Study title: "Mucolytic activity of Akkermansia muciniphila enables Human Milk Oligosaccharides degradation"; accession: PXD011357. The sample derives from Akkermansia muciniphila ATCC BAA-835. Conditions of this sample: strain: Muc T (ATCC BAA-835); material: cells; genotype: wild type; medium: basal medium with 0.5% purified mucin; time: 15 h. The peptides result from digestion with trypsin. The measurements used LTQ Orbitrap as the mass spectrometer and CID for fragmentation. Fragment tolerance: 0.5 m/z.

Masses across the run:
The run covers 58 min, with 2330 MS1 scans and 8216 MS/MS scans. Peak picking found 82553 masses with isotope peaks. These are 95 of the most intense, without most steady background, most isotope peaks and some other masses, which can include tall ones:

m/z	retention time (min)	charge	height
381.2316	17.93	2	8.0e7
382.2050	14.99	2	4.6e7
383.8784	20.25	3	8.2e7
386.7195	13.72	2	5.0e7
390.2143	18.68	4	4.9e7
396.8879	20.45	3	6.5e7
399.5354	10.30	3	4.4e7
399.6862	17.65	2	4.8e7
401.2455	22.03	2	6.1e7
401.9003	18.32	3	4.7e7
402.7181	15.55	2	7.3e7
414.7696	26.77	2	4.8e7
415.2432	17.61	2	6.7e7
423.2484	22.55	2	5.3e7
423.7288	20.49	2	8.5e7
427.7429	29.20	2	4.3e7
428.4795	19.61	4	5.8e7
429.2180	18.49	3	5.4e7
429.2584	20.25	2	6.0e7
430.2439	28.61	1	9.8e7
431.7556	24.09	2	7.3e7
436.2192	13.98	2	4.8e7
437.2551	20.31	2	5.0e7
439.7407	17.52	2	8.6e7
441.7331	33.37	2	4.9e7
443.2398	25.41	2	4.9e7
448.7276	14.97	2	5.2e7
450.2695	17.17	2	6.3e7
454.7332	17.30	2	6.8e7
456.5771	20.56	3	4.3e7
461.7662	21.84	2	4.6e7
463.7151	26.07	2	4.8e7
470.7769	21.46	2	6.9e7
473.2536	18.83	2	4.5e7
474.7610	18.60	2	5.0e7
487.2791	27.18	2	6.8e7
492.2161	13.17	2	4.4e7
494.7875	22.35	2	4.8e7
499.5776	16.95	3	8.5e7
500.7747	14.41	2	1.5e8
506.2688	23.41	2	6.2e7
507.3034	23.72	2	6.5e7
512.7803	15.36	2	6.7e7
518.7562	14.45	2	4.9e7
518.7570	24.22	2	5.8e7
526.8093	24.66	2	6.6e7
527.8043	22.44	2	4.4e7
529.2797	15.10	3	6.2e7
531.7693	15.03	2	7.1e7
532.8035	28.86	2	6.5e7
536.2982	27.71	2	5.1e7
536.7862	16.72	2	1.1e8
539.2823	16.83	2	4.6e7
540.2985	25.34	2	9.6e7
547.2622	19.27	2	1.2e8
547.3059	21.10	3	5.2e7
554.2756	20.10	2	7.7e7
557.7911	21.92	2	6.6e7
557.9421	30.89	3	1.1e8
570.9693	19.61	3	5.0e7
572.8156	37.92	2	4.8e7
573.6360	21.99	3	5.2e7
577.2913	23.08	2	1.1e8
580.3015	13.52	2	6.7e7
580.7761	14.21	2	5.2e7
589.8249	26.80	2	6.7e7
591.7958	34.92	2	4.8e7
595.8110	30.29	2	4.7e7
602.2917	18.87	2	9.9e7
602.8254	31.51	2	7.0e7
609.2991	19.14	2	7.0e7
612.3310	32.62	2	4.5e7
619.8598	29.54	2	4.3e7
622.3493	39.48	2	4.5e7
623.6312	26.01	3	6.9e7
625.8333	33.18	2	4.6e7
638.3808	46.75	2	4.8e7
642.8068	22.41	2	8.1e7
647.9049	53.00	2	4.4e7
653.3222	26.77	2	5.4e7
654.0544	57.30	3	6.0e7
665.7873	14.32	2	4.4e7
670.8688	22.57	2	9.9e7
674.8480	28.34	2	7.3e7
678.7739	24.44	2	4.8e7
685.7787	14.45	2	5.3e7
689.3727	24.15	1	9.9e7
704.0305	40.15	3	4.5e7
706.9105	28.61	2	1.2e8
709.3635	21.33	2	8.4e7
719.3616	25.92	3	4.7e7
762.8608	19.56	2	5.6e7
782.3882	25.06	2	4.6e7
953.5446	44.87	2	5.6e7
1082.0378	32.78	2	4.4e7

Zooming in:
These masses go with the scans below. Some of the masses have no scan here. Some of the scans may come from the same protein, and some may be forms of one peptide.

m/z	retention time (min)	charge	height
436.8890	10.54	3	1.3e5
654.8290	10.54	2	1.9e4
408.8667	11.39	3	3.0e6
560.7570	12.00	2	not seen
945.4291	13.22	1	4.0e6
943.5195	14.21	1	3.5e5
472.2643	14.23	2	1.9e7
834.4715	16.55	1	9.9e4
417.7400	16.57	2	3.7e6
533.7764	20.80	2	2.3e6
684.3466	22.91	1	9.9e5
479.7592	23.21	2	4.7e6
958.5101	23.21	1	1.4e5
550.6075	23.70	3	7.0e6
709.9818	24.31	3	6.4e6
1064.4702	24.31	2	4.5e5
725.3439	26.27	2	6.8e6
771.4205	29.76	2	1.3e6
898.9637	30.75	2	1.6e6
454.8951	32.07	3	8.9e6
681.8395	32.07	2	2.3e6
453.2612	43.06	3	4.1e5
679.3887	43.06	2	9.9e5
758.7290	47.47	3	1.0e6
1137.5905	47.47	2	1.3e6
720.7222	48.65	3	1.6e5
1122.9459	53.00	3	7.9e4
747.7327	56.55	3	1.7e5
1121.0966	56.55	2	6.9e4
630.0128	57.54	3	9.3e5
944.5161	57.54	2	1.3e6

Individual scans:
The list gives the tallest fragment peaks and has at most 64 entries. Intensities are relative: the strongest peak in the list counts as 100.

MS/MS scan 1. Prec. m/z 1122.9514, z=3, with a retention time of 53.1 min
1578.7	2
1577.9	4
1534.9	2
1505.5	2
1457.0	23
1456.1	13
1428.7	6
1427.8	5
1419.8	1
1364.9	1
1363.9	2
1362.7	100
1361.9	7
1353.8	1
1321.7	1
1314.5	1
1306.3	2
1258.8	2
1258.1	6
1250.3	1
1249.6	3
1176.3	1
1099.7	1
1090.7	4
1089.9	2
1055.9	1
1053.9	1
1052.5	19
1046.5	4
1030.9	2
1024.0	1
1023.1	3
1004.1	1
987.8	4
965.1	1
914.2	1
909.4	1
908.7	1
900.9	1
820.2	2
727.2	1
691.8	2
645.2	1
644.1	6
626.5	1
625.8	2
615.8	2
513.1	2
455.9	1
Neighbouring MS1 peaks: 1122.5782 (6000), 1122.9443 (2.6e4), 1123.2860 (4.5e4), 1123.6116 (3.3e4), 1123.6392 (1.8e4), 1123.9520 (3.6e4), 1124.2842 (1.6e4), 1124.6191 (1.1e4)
Matched peaks: y17^2+ 820.2, y25^2+ 1249.6, y27^2+ +PQ 1362.7, y28^2+ +M 1427.8, y29^2+ +G 1456.1, y32^2+ +SGV 1577.9, y32^3+ 1052.5, b6 513.1, b7 +M 644.1, b7 M+1 645.2
Top hit: VISGVGMPQFTAIQEVASVARPAGVTVIADGGIR (fairly confident, 90%)
Protein: Inosine-5'-monophosphate dehydrogenase (guaB, B2UQ38)

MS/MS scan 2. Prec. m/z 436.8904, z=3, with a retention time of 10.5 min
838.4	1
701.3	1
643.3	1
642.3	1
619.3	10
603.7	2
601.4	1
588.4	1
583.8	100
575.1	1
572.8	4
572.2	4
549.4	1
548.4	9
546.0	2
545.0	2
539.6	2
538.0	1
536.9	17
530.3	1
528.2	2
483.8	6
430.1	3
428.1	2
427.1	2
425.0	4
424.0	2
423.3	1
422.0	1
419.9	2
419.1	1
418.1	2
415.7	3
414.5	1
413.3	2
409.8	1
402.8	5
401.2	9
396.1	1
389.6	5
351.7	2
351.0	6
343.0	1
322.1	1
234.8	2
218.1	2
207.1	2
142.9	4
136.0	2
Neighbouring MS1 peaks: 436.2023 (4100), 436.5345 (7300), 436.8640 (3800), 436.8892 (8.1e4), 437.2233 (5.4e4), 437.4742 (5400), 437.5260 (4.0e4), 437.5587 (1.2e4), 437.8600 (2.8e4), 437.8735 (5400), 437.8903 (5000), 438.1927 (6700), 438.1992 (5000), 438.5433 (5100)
Matched peaks: y8^2+ 483.8, y9^2+ +E 548.4, y10^2+ +A 583.8, y11^2+ +A 619.3, b2 +AA 142.9, b11-H2O^2+ 572.8
Top hit: AAAEQAAETYRK (fairly confident, 90%)
Protein: RND efflux system, outer membrane lipoprotein, NodT family (Amuc_0105, B2ULQ6)

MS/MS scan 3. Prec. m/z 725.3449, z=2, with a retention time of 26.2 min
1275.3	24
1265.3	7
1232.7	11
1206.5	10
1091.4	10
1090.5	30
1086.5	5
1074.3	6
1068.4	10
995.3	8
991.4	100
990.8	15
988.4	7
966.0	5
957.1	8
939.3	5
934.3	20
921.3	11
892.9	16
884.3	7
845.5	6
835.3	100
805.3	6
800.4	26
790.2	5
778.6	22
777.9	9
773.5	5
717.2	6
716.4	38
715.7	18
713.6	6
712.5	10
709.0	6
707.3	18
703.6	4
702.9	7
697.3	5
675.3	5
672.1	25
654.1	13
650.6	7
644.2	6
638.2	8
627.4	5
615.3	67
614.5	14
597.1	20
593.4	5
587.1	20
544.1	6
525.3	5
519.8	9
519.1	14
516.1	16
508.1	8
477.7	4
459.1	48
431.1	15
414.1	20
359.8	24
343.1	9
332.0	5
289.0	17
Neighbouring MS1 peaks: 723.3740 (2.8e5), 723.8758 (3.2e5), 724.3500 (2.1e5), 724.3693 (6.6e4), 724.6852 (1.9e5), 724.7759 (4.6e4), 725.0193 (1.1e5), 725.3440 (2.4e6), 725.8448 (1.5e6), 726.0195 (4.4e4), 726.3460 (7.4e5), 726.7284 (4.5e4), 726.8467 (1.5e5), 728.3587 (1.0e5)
Matched peaks: y7 835.3, y8 +V 934.3, y9 +G 991.4, y10 +V 1090.5, y12 +AA 1232.7, b3 +C[Carbamidomethyl]GA 289.0, b4 +A 359.8, b5 +V 459.1, b6 +G 516.1, b7 +V 615.3, b8 +G 672.1, b10 +PD 884.3, b13 +YLD 1275.3, b7-H2O 597.1, b8-H2O 654.1, a4 332.0, a5 431.1, a8 644.2, parent-H2O^2+ 716.4, y10 M+1 1091.4
Top hit: C[Carbamidomethyl]GAAVGVGPDYLDR (confident, 99%)
Protein: Inosine-5'-monophosphate dehydrogenase (guaB, B2UQ38)

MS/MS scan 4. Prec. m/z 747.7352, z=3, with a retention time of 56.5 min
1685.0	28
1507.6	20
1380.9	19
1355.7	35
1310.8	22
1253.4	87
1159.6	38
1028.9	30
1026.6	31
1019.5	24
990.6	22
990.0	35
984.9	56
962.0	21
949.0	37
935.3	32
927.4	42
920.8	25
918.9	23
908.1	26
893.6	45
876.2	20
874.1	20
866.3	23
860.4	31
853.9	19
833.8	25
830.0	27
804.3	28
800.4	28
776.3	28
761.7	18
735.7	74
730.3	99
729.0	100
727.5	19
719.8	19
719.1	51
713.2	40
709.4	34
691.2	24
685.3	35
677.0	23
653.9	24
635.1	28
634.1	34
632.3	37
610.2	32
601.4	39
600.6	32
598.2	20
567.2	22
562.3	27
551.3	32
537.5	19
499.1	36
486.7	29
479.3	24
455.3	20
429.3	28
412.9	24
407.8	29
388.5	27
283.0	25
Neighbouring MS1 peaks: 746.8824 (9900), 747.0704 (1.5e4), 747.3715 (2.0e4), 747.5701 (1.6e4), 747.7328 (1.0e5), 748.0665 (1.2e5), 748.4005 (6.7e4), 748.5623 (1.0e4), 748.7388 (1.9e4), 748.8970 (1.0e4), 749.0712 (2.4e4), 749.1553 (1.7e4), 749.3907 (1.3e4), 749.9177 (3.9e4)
Matched peaks: y8 804.3, y11^2+ +LLA 551.3, y22^2+ 1028.9, b6 455.3, b11 1026.6, b16^2+ 719.8, b20^2+ 927.4, b22^2+ +SP 1019.5, y3-H2O 283.0, b19-H2O^2+ 853.9, b21-H2O^2+ 962.0
Top hit: ALAAGADLVMLGGLLAGTEESPGK (fairly confident, 90%)
Protein: Inosine-5'-monophosphate dehydrogenase (guaB, B2UQ38)

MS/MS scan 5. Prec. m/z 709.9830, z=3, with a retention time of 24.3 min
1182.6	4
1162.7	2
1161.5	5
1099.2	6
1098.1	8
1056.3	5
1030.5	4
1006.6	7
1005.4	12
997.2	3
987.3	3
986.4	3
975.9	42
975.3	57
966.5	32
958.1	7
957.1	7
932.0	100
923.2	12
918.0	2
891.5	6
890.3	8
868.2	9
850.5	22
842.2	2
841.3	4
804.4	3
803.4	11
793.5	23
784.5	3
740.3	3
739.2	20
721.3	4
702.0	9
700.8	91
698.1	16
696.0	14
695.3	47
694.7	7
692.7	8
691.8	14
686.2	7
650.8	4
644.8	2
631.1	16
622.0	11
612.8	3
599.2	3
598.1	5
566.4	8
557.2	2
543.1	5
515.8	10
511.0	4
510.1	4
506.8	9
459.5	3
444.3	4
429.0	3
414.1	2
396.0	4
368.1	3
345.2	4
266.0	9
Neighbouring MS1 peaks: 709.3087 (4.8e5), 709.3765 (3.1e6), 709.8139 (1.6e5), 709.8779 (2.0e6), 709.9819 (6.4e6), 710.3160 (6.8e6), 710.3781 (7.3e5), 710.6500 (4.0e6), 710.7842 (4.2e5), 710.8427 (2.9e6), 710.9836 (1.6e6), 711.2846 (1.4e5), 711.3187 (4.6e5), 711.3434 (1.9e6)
Matched peaks: y2 +SC[Carbamidomethyl] 266.0, y3 +Y 429.0, y4 +N 543.1, y6 +PV 739.2, y7 +E 868.2, y8 +E 997.2, b9 1030.5, b9^2+ 515.8, b10^2+ +T 566.4, b11^2+ +E 631.1, b12^2+ +E 695.3, b14^2+ +PV 793.5, b15^2+ +N 850.5, b16^2+ +Y 932.0, b17^2+ +S 975.3, y6-H2O 721.3, b9-H2O^2+ 506.8, b17-H2O^2+ 966.5, b11-H2O^2+ or b16^3+ 622.0, y6 M+1 740.3
Top hit: ESHPHDITITEEPVNYSC[Carbamidomethyl] (confident, 99%)
Protein: Inosine-5'-monophosphate dehydrogenase (guaB, B2UQ38)

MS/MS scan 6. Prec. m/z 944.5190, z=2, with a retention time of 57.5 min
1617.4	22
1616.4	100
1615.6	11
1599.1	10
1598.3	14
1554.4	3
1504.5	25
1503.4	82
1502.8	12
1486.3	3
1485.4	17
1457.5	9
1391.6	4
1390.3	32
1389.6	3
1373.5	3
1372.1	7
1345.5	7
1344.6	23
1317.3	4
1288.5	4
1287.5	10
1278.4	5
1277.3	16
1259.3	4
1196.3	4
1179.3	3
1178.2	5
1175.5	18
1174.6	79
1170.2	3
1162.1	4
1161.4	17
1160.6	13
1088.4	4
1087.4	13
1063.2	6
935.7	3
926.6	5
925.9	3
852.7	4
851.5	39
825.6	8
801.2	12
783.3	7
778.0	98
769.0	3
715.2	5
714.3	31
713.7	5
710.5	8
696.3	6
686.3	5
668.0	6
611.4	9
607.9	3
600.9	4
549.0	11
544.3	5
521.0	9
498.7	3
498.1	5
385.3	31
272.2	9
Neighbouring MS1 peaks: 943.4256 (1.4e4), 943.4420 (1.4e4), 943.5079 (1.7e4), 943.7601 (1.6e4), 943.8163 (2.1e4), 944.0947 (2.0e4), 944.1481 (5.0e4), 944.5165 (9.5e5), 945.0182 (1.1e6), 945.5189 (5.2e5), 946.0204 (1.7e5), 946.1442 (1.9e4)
Matched peaks: y2 +PR 272.2, y3 +L 385.3, y4 +L 498.1, y5 +L 611.4, y6 +V 710.5, y7 +D 825.6, y9 +FD 1087.4, y10 +S 1174.6, y11 +L 1287.5, y12 +G 1344.6, y13 +L 1457.5, y14^2+ +P 778.0, y15^2+ +F 851.5, b7 714.3, b8 +S 801.2, b10 +FD 1063.2, b11 +D 1178.2, b12 +V 1277.3, b13 +L 1390.3, b14 +L 1503.4, b15 +L 1616.4, b7-H2O 696.3, b8-H2O 783.3, b12-H2O 1259.3, b14-H2O 1485.4, a7 686.3, b7 M+1 715.2, y9 M+1 1088.4, y10 M+1 1175.5, b11 M+1 1179.3, b12 M+1 1278.4, y11 M+1 1288.5, y12 M+1 1345.5, b14-H2O M+1 1486.3, b14 M+1 1504.5, b15 M+1 1617.4
Top hit: ADFPLGLSFDDVLLLPR (confident, 99%)
Protein: Inosine-5'-monophosphate dehydrogenase (guaB, B2UQ38)

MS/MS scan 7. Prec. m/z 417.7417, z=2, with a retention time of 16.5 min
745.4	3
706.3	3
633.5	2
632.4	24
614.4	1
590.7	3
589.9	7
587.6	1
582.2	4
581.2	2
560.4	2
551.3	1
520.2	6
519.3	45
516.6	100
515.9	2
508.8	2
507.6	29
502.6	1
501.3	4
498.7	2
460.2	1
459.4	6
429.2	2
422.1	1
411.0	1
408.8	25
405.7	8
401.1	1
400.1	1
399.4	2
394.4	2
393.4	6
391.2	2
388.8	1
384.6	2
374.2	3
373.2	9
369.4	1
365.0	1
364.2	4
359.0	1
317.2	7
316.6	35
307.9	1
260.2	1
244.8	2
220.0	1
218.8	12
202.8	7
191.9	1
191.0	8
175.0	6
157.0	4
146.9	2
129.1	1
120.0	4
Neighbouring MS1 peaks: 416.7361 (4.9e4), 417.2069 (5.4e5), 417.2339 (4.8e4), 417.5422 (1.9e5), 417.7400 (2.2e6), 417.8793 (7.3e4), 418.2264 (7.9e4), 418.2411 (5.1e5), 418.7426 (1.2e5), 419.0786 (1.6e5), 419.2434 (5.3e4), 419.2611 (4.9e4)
Matched peaks: y1 +K 146.9, y4 +PFK 519.3, y5 +L 632.4, y5^2+ 316.6, b2 +SD 202.8, y4-H2O 501.3, a2 175.0, parent-H2O^2+ 408.8, imm(F) 120.0, y4 M+1 520.2, y5 M+1 633.5
Top hit: SDLPFKK (confident, 99%)
Protein: NADH-quinone oxidoreductase subunit H (nuoH, B2ULY6)

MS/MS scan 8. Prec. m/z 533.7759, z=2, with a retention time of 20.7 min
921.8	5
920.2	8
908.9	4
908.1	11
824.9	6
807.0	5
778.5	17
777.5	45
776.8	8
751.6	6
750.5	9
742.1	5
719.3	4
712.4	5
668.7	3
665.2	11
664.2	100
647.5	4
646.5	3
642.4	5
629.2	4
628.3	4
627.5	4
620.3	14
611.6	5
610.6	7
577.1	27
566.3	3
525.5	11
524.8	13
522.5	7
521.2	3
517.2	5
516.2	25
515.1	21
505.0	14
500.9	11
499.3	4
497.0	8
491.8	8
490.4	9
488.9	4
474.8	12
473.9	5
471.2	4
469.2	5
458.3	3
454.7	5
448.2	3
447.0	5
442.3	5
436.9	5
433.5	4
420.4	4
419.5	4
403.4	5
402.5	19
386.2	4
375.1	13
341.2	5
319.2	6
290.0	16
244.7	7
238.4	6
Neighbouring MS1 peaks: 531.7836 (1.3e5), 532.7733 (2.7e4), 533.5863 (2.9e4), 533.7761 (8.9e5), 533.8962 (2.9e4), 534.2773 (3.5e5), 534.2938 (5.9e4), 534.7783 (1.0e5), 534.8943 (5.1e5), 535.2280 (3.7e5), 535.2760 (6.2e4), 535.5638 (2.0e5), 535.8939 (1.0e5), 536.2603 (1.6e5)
Matched peaks: y5 577.1, y6 +S 664.2, y7 +I 777.5, b3 +TGM 290.0, b5 +IS 490.4, b9 920.2, a4 375.1, parent-H2O^2+ 524.8, parent-NH3^2+ 525.5, y6 M+1 665.2, y7 M+1 778.5
Top hit: TGMISTSEIK (confident, 99%)
Protein: Aspartokinase (Amuc_1965, B2UNR2)

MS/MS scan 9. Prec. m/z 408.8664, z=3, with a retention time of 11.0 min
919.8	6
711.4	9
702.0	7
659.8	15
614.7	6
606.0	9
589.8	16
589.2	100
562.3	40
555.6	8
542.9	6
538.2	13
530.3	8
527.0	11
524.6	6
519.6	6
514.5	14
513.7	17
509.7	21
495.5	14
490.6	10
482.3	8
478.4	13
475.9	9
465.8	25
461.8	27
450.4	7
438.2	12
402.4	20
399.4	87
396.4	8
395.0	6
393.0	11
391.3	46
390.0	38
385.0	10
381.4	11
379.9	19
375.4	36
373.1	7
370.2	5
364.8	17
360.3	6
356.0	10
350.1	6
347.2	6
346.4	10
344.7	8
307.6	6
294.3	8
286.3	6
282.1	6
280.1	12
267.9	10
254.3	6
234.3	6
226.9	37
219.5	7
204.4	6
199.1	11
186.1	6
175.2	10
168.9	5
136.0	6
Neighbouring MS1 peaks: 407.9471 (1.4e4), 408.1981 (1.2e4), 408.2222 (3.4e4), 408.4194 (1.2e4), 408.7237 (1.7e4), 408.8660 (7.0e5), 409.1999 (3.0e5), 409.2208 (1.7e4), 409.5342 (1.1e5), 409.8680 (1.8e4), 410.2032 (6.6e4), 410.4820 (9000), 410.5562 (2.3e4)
Matched peaks: nothing assigned
Top hit: unassigned

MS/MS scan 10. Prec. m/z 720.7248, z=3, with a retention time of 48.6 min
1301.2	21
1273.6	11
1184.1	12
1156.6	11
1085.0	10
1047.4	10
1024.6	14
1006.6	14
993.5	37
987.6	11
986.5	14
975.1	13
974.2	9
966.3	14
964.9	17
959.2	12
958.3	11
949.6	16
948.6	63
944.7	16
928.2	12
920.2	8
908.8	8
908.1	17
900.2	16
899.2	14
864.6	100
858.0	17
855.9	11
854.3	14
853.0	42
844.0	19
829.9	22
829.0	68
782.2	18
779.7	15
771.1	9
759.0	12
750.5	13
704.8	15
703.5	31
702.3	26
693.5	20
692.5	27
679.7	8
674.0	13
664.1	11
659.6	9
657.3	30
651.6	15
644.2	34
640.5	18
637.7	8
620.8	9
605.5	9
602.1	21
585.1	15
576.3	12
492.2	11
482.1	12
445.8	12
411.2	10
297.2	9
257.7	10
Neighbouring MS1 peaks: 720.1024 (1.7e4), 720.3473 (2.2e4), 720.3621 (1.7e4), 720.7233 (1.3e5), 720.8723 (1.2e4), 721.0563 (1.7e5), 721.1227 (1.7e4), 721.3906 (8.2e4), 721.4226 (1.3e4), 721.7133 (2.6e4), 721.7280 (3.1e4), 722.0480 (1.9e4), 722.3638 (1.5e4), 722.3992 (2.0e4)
Matched peaks: y14^2+ 759.0, y16^2+ +GM 853.0, b7 644.2, b13^2+ 651.6, b17^2+ 864.6, b18^2+ +S 908.8, b19^2+ +V 958.3, b20^2+ +A 993.5, b15-H2O^2+ 771.1
Top hit: VISGVGMPQFTAIQEVASVAR (tentative, 40%)
Protein: Inosine-5'-monophosphate dehydrogenase (guaB, B2UQ38), if the peptide is right

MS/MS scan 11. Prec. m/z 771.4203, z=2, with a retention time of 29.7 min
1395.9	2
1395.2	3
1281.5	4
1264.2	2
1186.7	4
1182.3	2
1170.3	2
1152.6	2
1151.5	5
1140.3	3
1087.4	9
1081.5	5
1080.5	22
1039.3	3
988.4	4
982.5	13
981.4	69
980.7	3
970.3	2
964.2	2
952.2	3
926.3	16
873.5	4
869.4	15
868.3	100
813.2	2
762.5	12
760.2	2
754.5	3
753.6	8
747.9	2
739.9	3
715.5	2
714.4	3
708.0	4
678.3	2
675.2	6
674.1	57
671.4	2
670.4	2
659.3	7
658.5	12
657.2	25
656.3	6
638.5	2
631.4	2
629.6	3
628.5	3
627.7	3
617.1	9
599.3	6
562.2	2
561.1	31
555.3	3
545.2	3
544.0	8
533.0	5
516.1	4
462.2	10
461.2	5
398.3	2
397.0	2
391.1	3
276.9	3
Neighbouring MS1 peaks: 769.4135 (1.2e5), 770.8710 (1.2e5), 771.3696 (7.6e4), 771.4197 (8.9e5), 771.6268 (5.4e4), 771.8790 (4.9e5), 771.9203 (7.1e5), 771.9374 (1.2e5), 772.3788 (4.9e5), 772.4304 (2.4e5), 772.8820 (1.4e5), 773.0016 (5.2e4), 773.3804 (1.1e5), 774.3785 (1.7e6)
Matched peaks: y4 461.2, y8 868.3, y9 +I 981.4, y10 +V 1080.5, y11 +A 1151.5, b2 +FE 276.9, b3 +N 391.1, b4 +A 462.2, b5 +V 561.1, b6 +I 674.1, b12 1281.5, b5-NH3 544.0, b6-H2O 656.3, a5 533.0, y6 or b6-NH3 657.2, parent-H2O^2+ 762.5, b5-NH3 M+1 545.2, b5 M+1 562.2, b6 M+1 675.2, y8 M+1 869.4, y9 M+1 982.5, y11 M+1 1152.6
Top hit: FENAVIPNPVTVNK (confident, 99%)
Protein: Inosine-5'-monophosphate dehydrogenase (guaB, B2UQ38)

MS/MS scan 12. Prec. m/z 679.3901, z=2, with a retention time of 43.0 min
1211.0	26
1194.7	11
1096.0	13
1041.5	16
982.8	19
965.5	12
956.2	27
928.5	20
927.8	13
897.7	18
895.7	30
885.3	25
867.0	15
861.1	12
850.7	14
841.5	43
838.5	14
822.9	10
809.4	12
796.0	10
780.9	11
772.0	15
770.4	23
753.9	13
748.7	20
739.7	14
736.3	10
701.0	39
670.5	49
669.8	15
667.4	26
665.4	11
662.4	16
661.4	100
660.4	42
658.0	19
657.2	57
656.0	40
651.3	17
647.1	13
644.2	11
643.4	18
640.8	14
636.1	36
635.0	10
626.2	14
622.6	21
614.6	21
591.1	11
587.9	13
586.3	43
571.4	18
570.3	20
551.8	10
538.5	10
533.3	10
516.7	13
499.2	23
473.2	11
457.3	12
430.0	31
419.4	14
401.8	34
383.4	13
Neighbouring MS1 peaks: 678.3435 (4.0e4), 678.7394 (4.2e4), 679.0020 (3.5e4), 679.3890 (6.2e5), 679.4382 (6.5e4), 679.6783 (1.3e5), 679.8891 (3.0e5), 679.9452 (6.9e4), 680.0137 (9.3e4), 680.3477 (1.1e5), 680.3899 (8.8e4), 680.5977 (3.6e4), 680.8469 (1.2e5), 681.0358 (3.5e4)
Matched peaks: y5 473.2, y6 +I 586.3, y7 +A 657.2, y8 +I 770.4, y9 +A 841.5, y10 +S 928.5, y11 +L 1041.5, b5 430.0, b7 +SA 587.9, b8 +I 701.0, b10 +AI 885.3, b11 +A 956.2, parent-H2O^2+ 670.5, y7 M+1 658.0
Top hit: GGSDLSAIAIAAALK (confident, 99%)
Protein: Aspartokinase (Amuc_1965, B2UNR2)

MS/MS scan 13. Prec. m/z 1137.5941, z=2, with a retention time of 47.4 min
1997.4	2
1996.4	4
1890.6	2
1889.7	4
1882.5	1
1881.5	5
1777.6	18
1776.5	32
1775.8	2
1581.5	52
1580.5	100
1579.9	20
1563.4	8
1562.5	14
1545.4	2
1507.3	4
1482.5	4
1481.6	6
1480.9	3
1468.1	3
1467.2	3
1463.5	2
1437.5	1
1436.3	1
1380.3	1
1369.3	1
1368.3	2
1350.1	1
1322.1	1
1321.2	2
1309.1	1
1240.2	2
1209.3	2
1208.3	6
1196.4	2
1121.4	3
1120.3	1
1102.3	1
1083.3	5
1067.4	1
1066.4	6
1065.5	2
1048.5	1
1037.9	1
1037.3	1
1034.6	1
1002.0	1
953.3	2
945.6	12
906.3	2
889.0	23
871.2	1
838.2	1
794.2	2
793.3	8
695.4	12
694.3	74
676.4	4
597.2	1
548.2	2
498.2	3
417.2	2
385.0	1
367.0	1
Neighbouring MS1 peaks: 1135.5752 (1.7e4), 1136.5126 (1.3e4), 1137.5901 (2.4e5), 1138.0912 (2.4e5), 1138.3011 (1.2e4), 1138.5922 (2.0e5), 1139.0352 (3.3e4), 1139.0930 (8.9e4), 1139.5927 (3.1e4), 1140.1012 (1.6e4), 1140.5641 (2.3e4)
Matched peaks: y6 694.3, y7 +V 793.3, y8 +L 906.3, y10 +SQ 1121.4, y11 +S 1208.3, y14 +ADI 1507.3, y17 +PGD 1776.5, y18 +L 1889.7, y18^2+ 945.6, b5 498.2, b11 1066.4, b14 +SSQ 1368.3, b15 +L 1481.6, b16 +V 1580.5, b19 +PGF 1881.5, b16-H2O 1562.5, y17^2+ or y8-NH3 889.0, y6 M+1 695.4, y7 M+1 794.2, b11 M+1 1067.4, y11 M+1 1209.3, b14 M+1 1369.3, b15 M+1 1482.5, b16-H2O M+1 1563.4, b16 M+1 1581.5, y17 M+1 1777.6, b19 M+1 1882.5, y18 M+1 1890.6
Top hit: LSAILPGDADISSQLVPGFDMK (confident, 99%)
Protein: Inosine-5'-monophosphate dehydrogenase (guaB, B2UQ38)

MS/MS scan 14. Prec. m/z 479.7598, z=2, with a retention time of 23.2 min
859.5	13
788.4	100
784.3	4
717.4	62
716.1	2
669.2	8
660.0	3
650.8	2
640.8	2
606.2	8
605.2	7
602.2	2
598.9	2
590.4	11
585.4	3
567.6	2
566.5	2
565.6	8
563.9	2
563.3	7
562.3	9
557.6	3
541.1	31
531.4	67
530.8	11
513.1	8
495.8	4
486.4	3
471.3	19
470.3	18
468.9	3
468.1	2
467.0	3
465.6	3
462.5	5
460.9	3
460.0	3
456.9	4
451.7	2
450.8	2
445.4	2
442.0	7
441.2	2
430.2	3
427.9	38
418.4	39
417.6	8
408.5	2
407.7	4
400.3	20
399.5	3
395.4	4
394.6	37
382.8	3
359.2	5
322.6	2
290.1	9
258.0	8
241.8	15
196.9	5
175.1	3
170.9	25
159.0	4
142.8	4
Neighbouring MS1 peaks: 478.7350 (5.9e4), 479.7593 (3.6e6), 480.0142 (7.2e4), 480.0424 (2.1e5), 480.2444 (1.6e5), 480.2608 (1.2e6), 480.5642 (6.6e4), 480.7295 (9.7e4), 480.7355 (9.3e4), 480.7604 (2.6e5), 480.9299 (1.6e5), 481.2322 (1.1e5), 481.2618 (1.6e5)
Matched peaks: y1 +R 175.1, y2 +D 290.1, y3 +Q 418.4, y4 +I 531.4, y5 +W 717.4, y6 +A 788.4, y6^2+ 394.6, y7 +A 859.5, b2 +VA 170.9, b3 +A 241.8, b4 +W 427.9, b5 +I 541.1, b6 +Q 669.2, b7 +D 784.3, y3-H2O or a4 400.3, y4-H2O or a5 513.1, imm(W) 159.0
Top hit: VAAWIQDR (confident, 99%)
Protein: NADH-quinone oxidoreductase subunit H (nuoH, B2ULY6)

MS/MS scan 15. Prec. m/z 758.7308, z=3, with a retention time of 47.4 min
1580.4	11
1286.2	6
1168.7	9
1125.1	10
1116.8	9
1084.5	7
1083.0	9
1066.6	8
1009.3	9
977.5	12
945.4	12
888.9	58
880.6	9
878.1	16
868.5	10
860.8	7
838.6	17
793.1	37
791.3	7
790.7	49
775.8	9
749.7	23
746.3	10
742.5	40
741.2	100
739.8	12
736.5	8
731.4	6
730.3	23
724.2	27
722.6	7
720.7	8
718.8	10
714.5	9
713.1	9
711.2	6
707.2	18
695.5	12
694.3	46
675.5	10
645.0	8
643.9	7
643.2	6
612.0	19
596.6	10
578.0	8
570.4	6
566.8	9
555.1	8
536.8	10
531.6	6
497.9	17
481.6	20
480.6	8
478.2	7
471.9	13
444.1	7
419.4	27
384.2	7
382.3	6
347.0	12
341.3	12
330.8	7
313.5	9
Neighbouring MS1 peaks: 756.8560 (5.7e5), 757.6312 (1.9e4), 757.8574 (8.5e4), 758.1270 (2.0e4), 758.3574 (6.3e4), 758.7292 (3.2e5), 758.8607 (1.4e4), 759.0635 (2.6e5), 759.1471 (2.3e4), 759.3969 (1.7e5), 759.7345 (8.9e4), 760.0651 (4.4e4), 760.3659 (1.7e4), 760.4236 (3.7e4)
The same neutral mass as scan 13, in a different charge state and at about the same time. Shared peaks include that scan's b11, y6, y7 and y18^2+.
Matched peaks: y6 694.3, y7 +V 793.1, y13^2+ 718.8, y17^2+ 888.9, y18^2+ +L 945.4, b8^2+ 384.2, b11 +ADI 1066.6, b15^2+ 741.2, b16^2+ +V 790.7
Top hit: LSAILPGDADISSQLVPGFDMK (fairly confident, 90%)
Protein: Inosine-5'-monophosphate dehydrogenase (guaB, B2UQ38)

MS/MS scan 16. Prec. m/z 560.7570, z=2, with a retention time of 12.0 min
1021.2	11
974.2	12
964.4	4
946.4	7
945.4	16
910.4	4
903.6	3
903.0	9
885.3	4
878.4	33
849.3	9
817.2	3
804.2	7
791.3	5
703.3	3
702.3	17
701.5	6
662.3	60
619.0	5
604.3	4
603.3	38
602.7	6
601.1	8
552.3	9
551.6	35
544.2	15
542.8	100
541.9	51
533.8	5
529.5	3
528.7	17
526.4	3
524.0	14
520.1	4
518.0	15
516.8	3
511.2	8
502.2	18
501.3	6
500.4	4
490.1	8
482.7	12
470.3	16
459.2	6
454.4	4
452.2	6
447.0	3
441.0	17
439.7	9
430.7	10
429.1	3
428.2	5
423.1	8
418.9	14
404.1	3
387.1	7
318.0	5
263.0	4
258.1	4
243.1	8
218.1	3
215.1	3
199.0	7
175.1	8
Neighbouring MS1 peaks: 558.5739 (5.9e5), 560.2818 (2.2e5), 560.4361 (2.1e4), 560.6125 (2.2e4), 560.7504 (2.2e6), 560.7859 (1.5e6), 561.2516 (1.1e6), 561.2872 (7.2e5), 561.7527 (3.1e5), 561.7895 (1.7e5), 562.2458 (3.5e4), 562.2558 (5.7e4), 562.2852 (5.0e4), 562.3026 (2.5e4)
Matched peaks: y1 +R 175.1, y5 662.3, y6 +E 791.3, y7 +S 878.4, y7^2+ 439.7, b2 +EL 243.1, b4 +SE 459.2, b7 +TPC[Carbamidomethyl] 817.2, y4-NH3 544.2, y7-H2O^2+ 430.7, a2 215.1, parent-H2O^2+ 551.6
Top hit: ELSETPC[Carbamidomethyl]ER (doubtful, 25%)
Protein: Aspartokinase (Amuc_1965, B2UNR2), if the peptide is right

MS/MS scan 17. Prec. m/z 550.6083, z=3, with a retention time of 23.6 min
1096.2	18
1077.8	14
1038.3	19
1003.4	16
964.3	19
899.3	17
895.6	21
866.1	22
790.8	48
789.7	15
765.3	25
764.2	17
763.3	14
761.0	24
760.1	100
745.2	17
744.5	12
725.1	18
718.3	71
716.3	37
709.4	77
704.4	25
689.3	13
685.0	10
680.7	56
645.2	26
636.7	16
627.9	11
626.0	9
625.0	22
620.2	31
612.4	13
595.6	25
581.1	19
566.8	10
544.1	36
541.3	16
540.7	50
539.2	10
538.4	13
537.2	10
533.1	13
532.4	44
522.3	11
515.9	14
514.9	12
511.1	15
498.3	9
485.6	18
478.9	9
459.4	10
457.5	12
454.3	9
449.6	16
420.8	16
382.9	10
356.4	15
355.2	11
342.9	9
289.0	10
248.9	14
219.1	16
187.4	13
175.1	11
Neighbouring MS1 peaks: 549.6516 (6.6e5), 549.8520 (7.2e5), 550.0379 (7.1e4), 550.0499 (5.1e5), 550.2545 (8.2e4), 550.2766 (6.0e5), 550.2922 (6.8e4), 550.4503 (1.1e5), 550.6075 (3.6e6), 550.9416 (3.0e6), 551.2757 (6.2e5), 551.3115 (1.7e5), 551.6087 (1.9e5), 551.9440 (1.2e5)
Matched peaks: y6 765.3, y12^2+ 645.2, y13^2+ +A 680.7, y15^2+ +GA 745.2, b3 +C[Carbamidomethyl]GA 289.0, b5 +AV 459.4, b12^2+ 581.1, b6-H2O 498.3, b14^2+ or y14^2+ 716.3
Top hit: C[Carbamidomethyl]GAAVGVGPDYLDRAK at M+1 (confident, 99%)
Protein: Inosine-5'-monophosphate dehydrogenase (guaB, B2UQ38)

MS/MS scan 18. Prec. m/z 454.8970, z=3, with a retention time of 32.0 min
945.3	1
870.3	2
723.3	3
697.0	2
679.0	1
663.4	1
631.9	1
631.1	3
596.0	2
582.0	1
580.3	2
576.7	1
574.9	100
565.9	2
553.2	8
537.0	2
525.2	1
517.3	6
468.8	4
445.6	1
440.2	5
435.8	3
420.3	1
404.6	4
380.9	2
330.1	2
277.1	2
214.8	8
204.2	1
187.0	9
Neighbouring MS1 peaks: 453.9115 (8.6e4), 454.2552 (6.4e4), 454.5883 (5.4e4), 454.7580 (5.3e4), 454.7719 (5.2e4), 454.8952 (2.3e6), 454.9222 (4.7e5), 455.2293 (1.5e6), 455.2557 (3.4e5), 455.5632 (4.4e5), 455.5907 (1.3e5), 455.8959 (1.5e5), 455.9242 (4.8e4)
Matched peaks: y5 553.2, y5^2+ 277.1, y7 +GL 723.3, y8 +F 870.3, y8^2+ 435.8, y9^2+ +Y 517.3, y10^2+ +D 574.9, y11^2+ +L 631.1, b3 +TLD 330.1, y10-H2O^2+ 565.9, a2 or y2-NH3 187.0
Top hit: TLDYFGLPHDGK (confident, 99%)
Protein: NADH-quinone oxidoreductase subunit H (nuoH, B2ULY6)

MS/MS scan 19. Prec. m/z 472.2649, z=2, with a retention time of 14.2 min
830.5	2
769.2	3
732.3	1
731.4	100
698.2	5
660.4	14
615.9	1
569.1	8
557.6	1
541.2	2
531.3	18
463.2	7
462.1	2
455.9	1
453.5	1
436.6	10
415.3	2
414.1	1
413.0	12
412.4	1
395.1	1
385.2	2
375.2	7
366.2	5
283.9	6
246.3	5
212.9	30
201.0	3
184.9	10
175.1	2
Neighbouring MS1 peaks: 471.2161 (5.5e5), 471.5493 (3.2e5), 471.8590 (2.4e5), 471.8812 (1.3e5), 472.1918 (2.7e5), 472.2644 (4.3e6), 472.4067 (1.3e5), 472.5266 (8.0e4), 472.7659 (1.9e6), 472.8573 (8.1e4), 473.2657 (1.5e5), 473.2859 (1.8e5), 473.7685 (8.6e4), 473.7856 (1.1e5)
Matched peaks: y1 +R 175.1, y2 +A 246.3, y3 +E 375.2, y5 +GV 531.3, y6 +E 660.4, y7 +A 731.4, y7^2+ 366.2, b2 +LV 212.9, b3 +A 283.9, b4 +E 413.0, b6 +GV 569.1, b7 +E 698.2, b8 +A 769.2, a2 184.9, a6 541.2, parent-H2O^2+ 463.2, b4 M+1 414.1, y7 M+1 732.3
Top hit: LVAEGVEAR (confident, 99%)
Protein: Inosine-5'-monophosphate dehydrogenase (guaB, B2UQ38)

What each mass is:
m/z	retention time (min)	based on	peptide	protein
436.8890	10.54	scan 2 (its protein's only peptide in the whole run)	AAAEQAAETYRK	RND efflux system, outer membrane lipoprotein, NodT family (B2ULQ6) (rests on one peptide)
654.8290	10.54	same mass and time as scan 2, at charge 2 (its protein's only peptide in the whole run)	AAAEQAAETYRK	RND efflux system, outer membrane lipoprotein, NodT family (B2ULQ6) (rests on one peptide)
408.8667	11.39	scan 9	unassigned	-
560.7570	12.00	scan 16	ELSETPC[Carbamidomethyl]ER (only a guess)	Aspartokinase (B2UNR2), if the peptide is right
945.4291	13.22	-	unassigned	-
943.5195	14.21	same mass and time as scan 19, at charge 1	LVAEGVEAR	guaB
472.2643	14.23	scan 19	LVAEGVEAR	guaB
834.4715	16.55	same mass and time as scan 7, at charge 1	SDLPFKK	nuoH
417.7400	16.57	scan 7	SDLPFKK	nuoH
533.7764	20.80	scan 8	TGMISTSEIK	Aspartokinase (B2UNR2)
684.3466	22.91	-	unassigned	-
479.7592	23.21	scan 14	VAAWIQDR	nuoH
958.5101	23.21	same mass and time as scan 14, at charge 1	VAAWIQDR	nuoH
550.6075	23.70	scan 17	C[Carbamidomethyl]GAAVGVGPDYLDRAK at M+1	guaB
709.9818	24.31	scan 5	ESHPHDITITEEPVNYSC[Carbamidomethyl]	guaB
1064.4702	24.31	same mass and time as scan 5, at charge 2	ESHPHDITITEEPVNYSC[Carbamidomethyl]	guaB
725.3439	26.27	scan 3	C[Carbamidomethyl]GAAVGVGPDYLDR	guaB
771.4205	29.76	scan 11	FENAVIPNPVTVNK	guaB
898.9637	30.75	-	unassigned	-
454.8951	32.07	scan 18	TLDYFGLPHDGK	nuoH
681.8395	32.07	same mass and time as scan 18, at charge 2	TLDYFGLPHDGK	nuoH
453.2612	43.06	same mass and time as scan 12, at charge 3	GGSDLSAIAIAAALK	Aspartokinase (B2UNR2)
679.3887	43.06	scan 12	GGSDLSAIAIAAALK	Aspartokinase (B2UNR2)
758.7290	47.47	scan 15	LSAILPGDADISSQLVPGFDMK	guaB
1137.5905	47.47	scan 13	LSAILPGDADISSQLVPGFDMK	guaB
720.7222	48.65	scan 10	VISGVGMPQFTAIQEVASVAR (only a guess)	guaB, if the peptide is right
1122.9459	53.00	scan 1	VISGVGMPQFTAIQEVASVARPAGVTVIADGGIR	guaB
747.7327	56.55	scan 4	ALAAGADLVMLGGLLAGTEESPGK	guaB
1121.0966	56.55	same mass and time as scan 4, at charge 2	ALAAGADLVMLGGLLAGTEESPGK	guaB
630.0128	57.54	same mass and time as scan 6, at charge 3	ADFPLGLSFDDVLLLPR	guaB
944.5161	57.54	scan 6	ADFPLGLSFDDVLLLPR	guaB

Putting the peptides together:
- Scans 1, 3, 4, 5, 6, 11, 13, 15, 17 and 19: 9 peptides of Inosine-5'-monophosphate dehydrogenase (guaB, B2UQ38). These scans cover residues 2-40, 88-101, 220-235, 308-341, 349-372, 409-417 and 466-483 of its 483 residues. Scan 10 may belong here too.
- Scans 7, 14 and 18: 3 peptides of NADH-quinone oxidoreductase subunit H (nuoH, B2ULY6). These scans cover residues 49-56 and 76-94 of its 422 residues.
- Scans 8 and 12: 2 peptides of Aspartokinase (Amuc_1965, B2UNR2). These scans cover residues 151-165 and 371-380 of its 405 residues. Scan 16 may belong here too.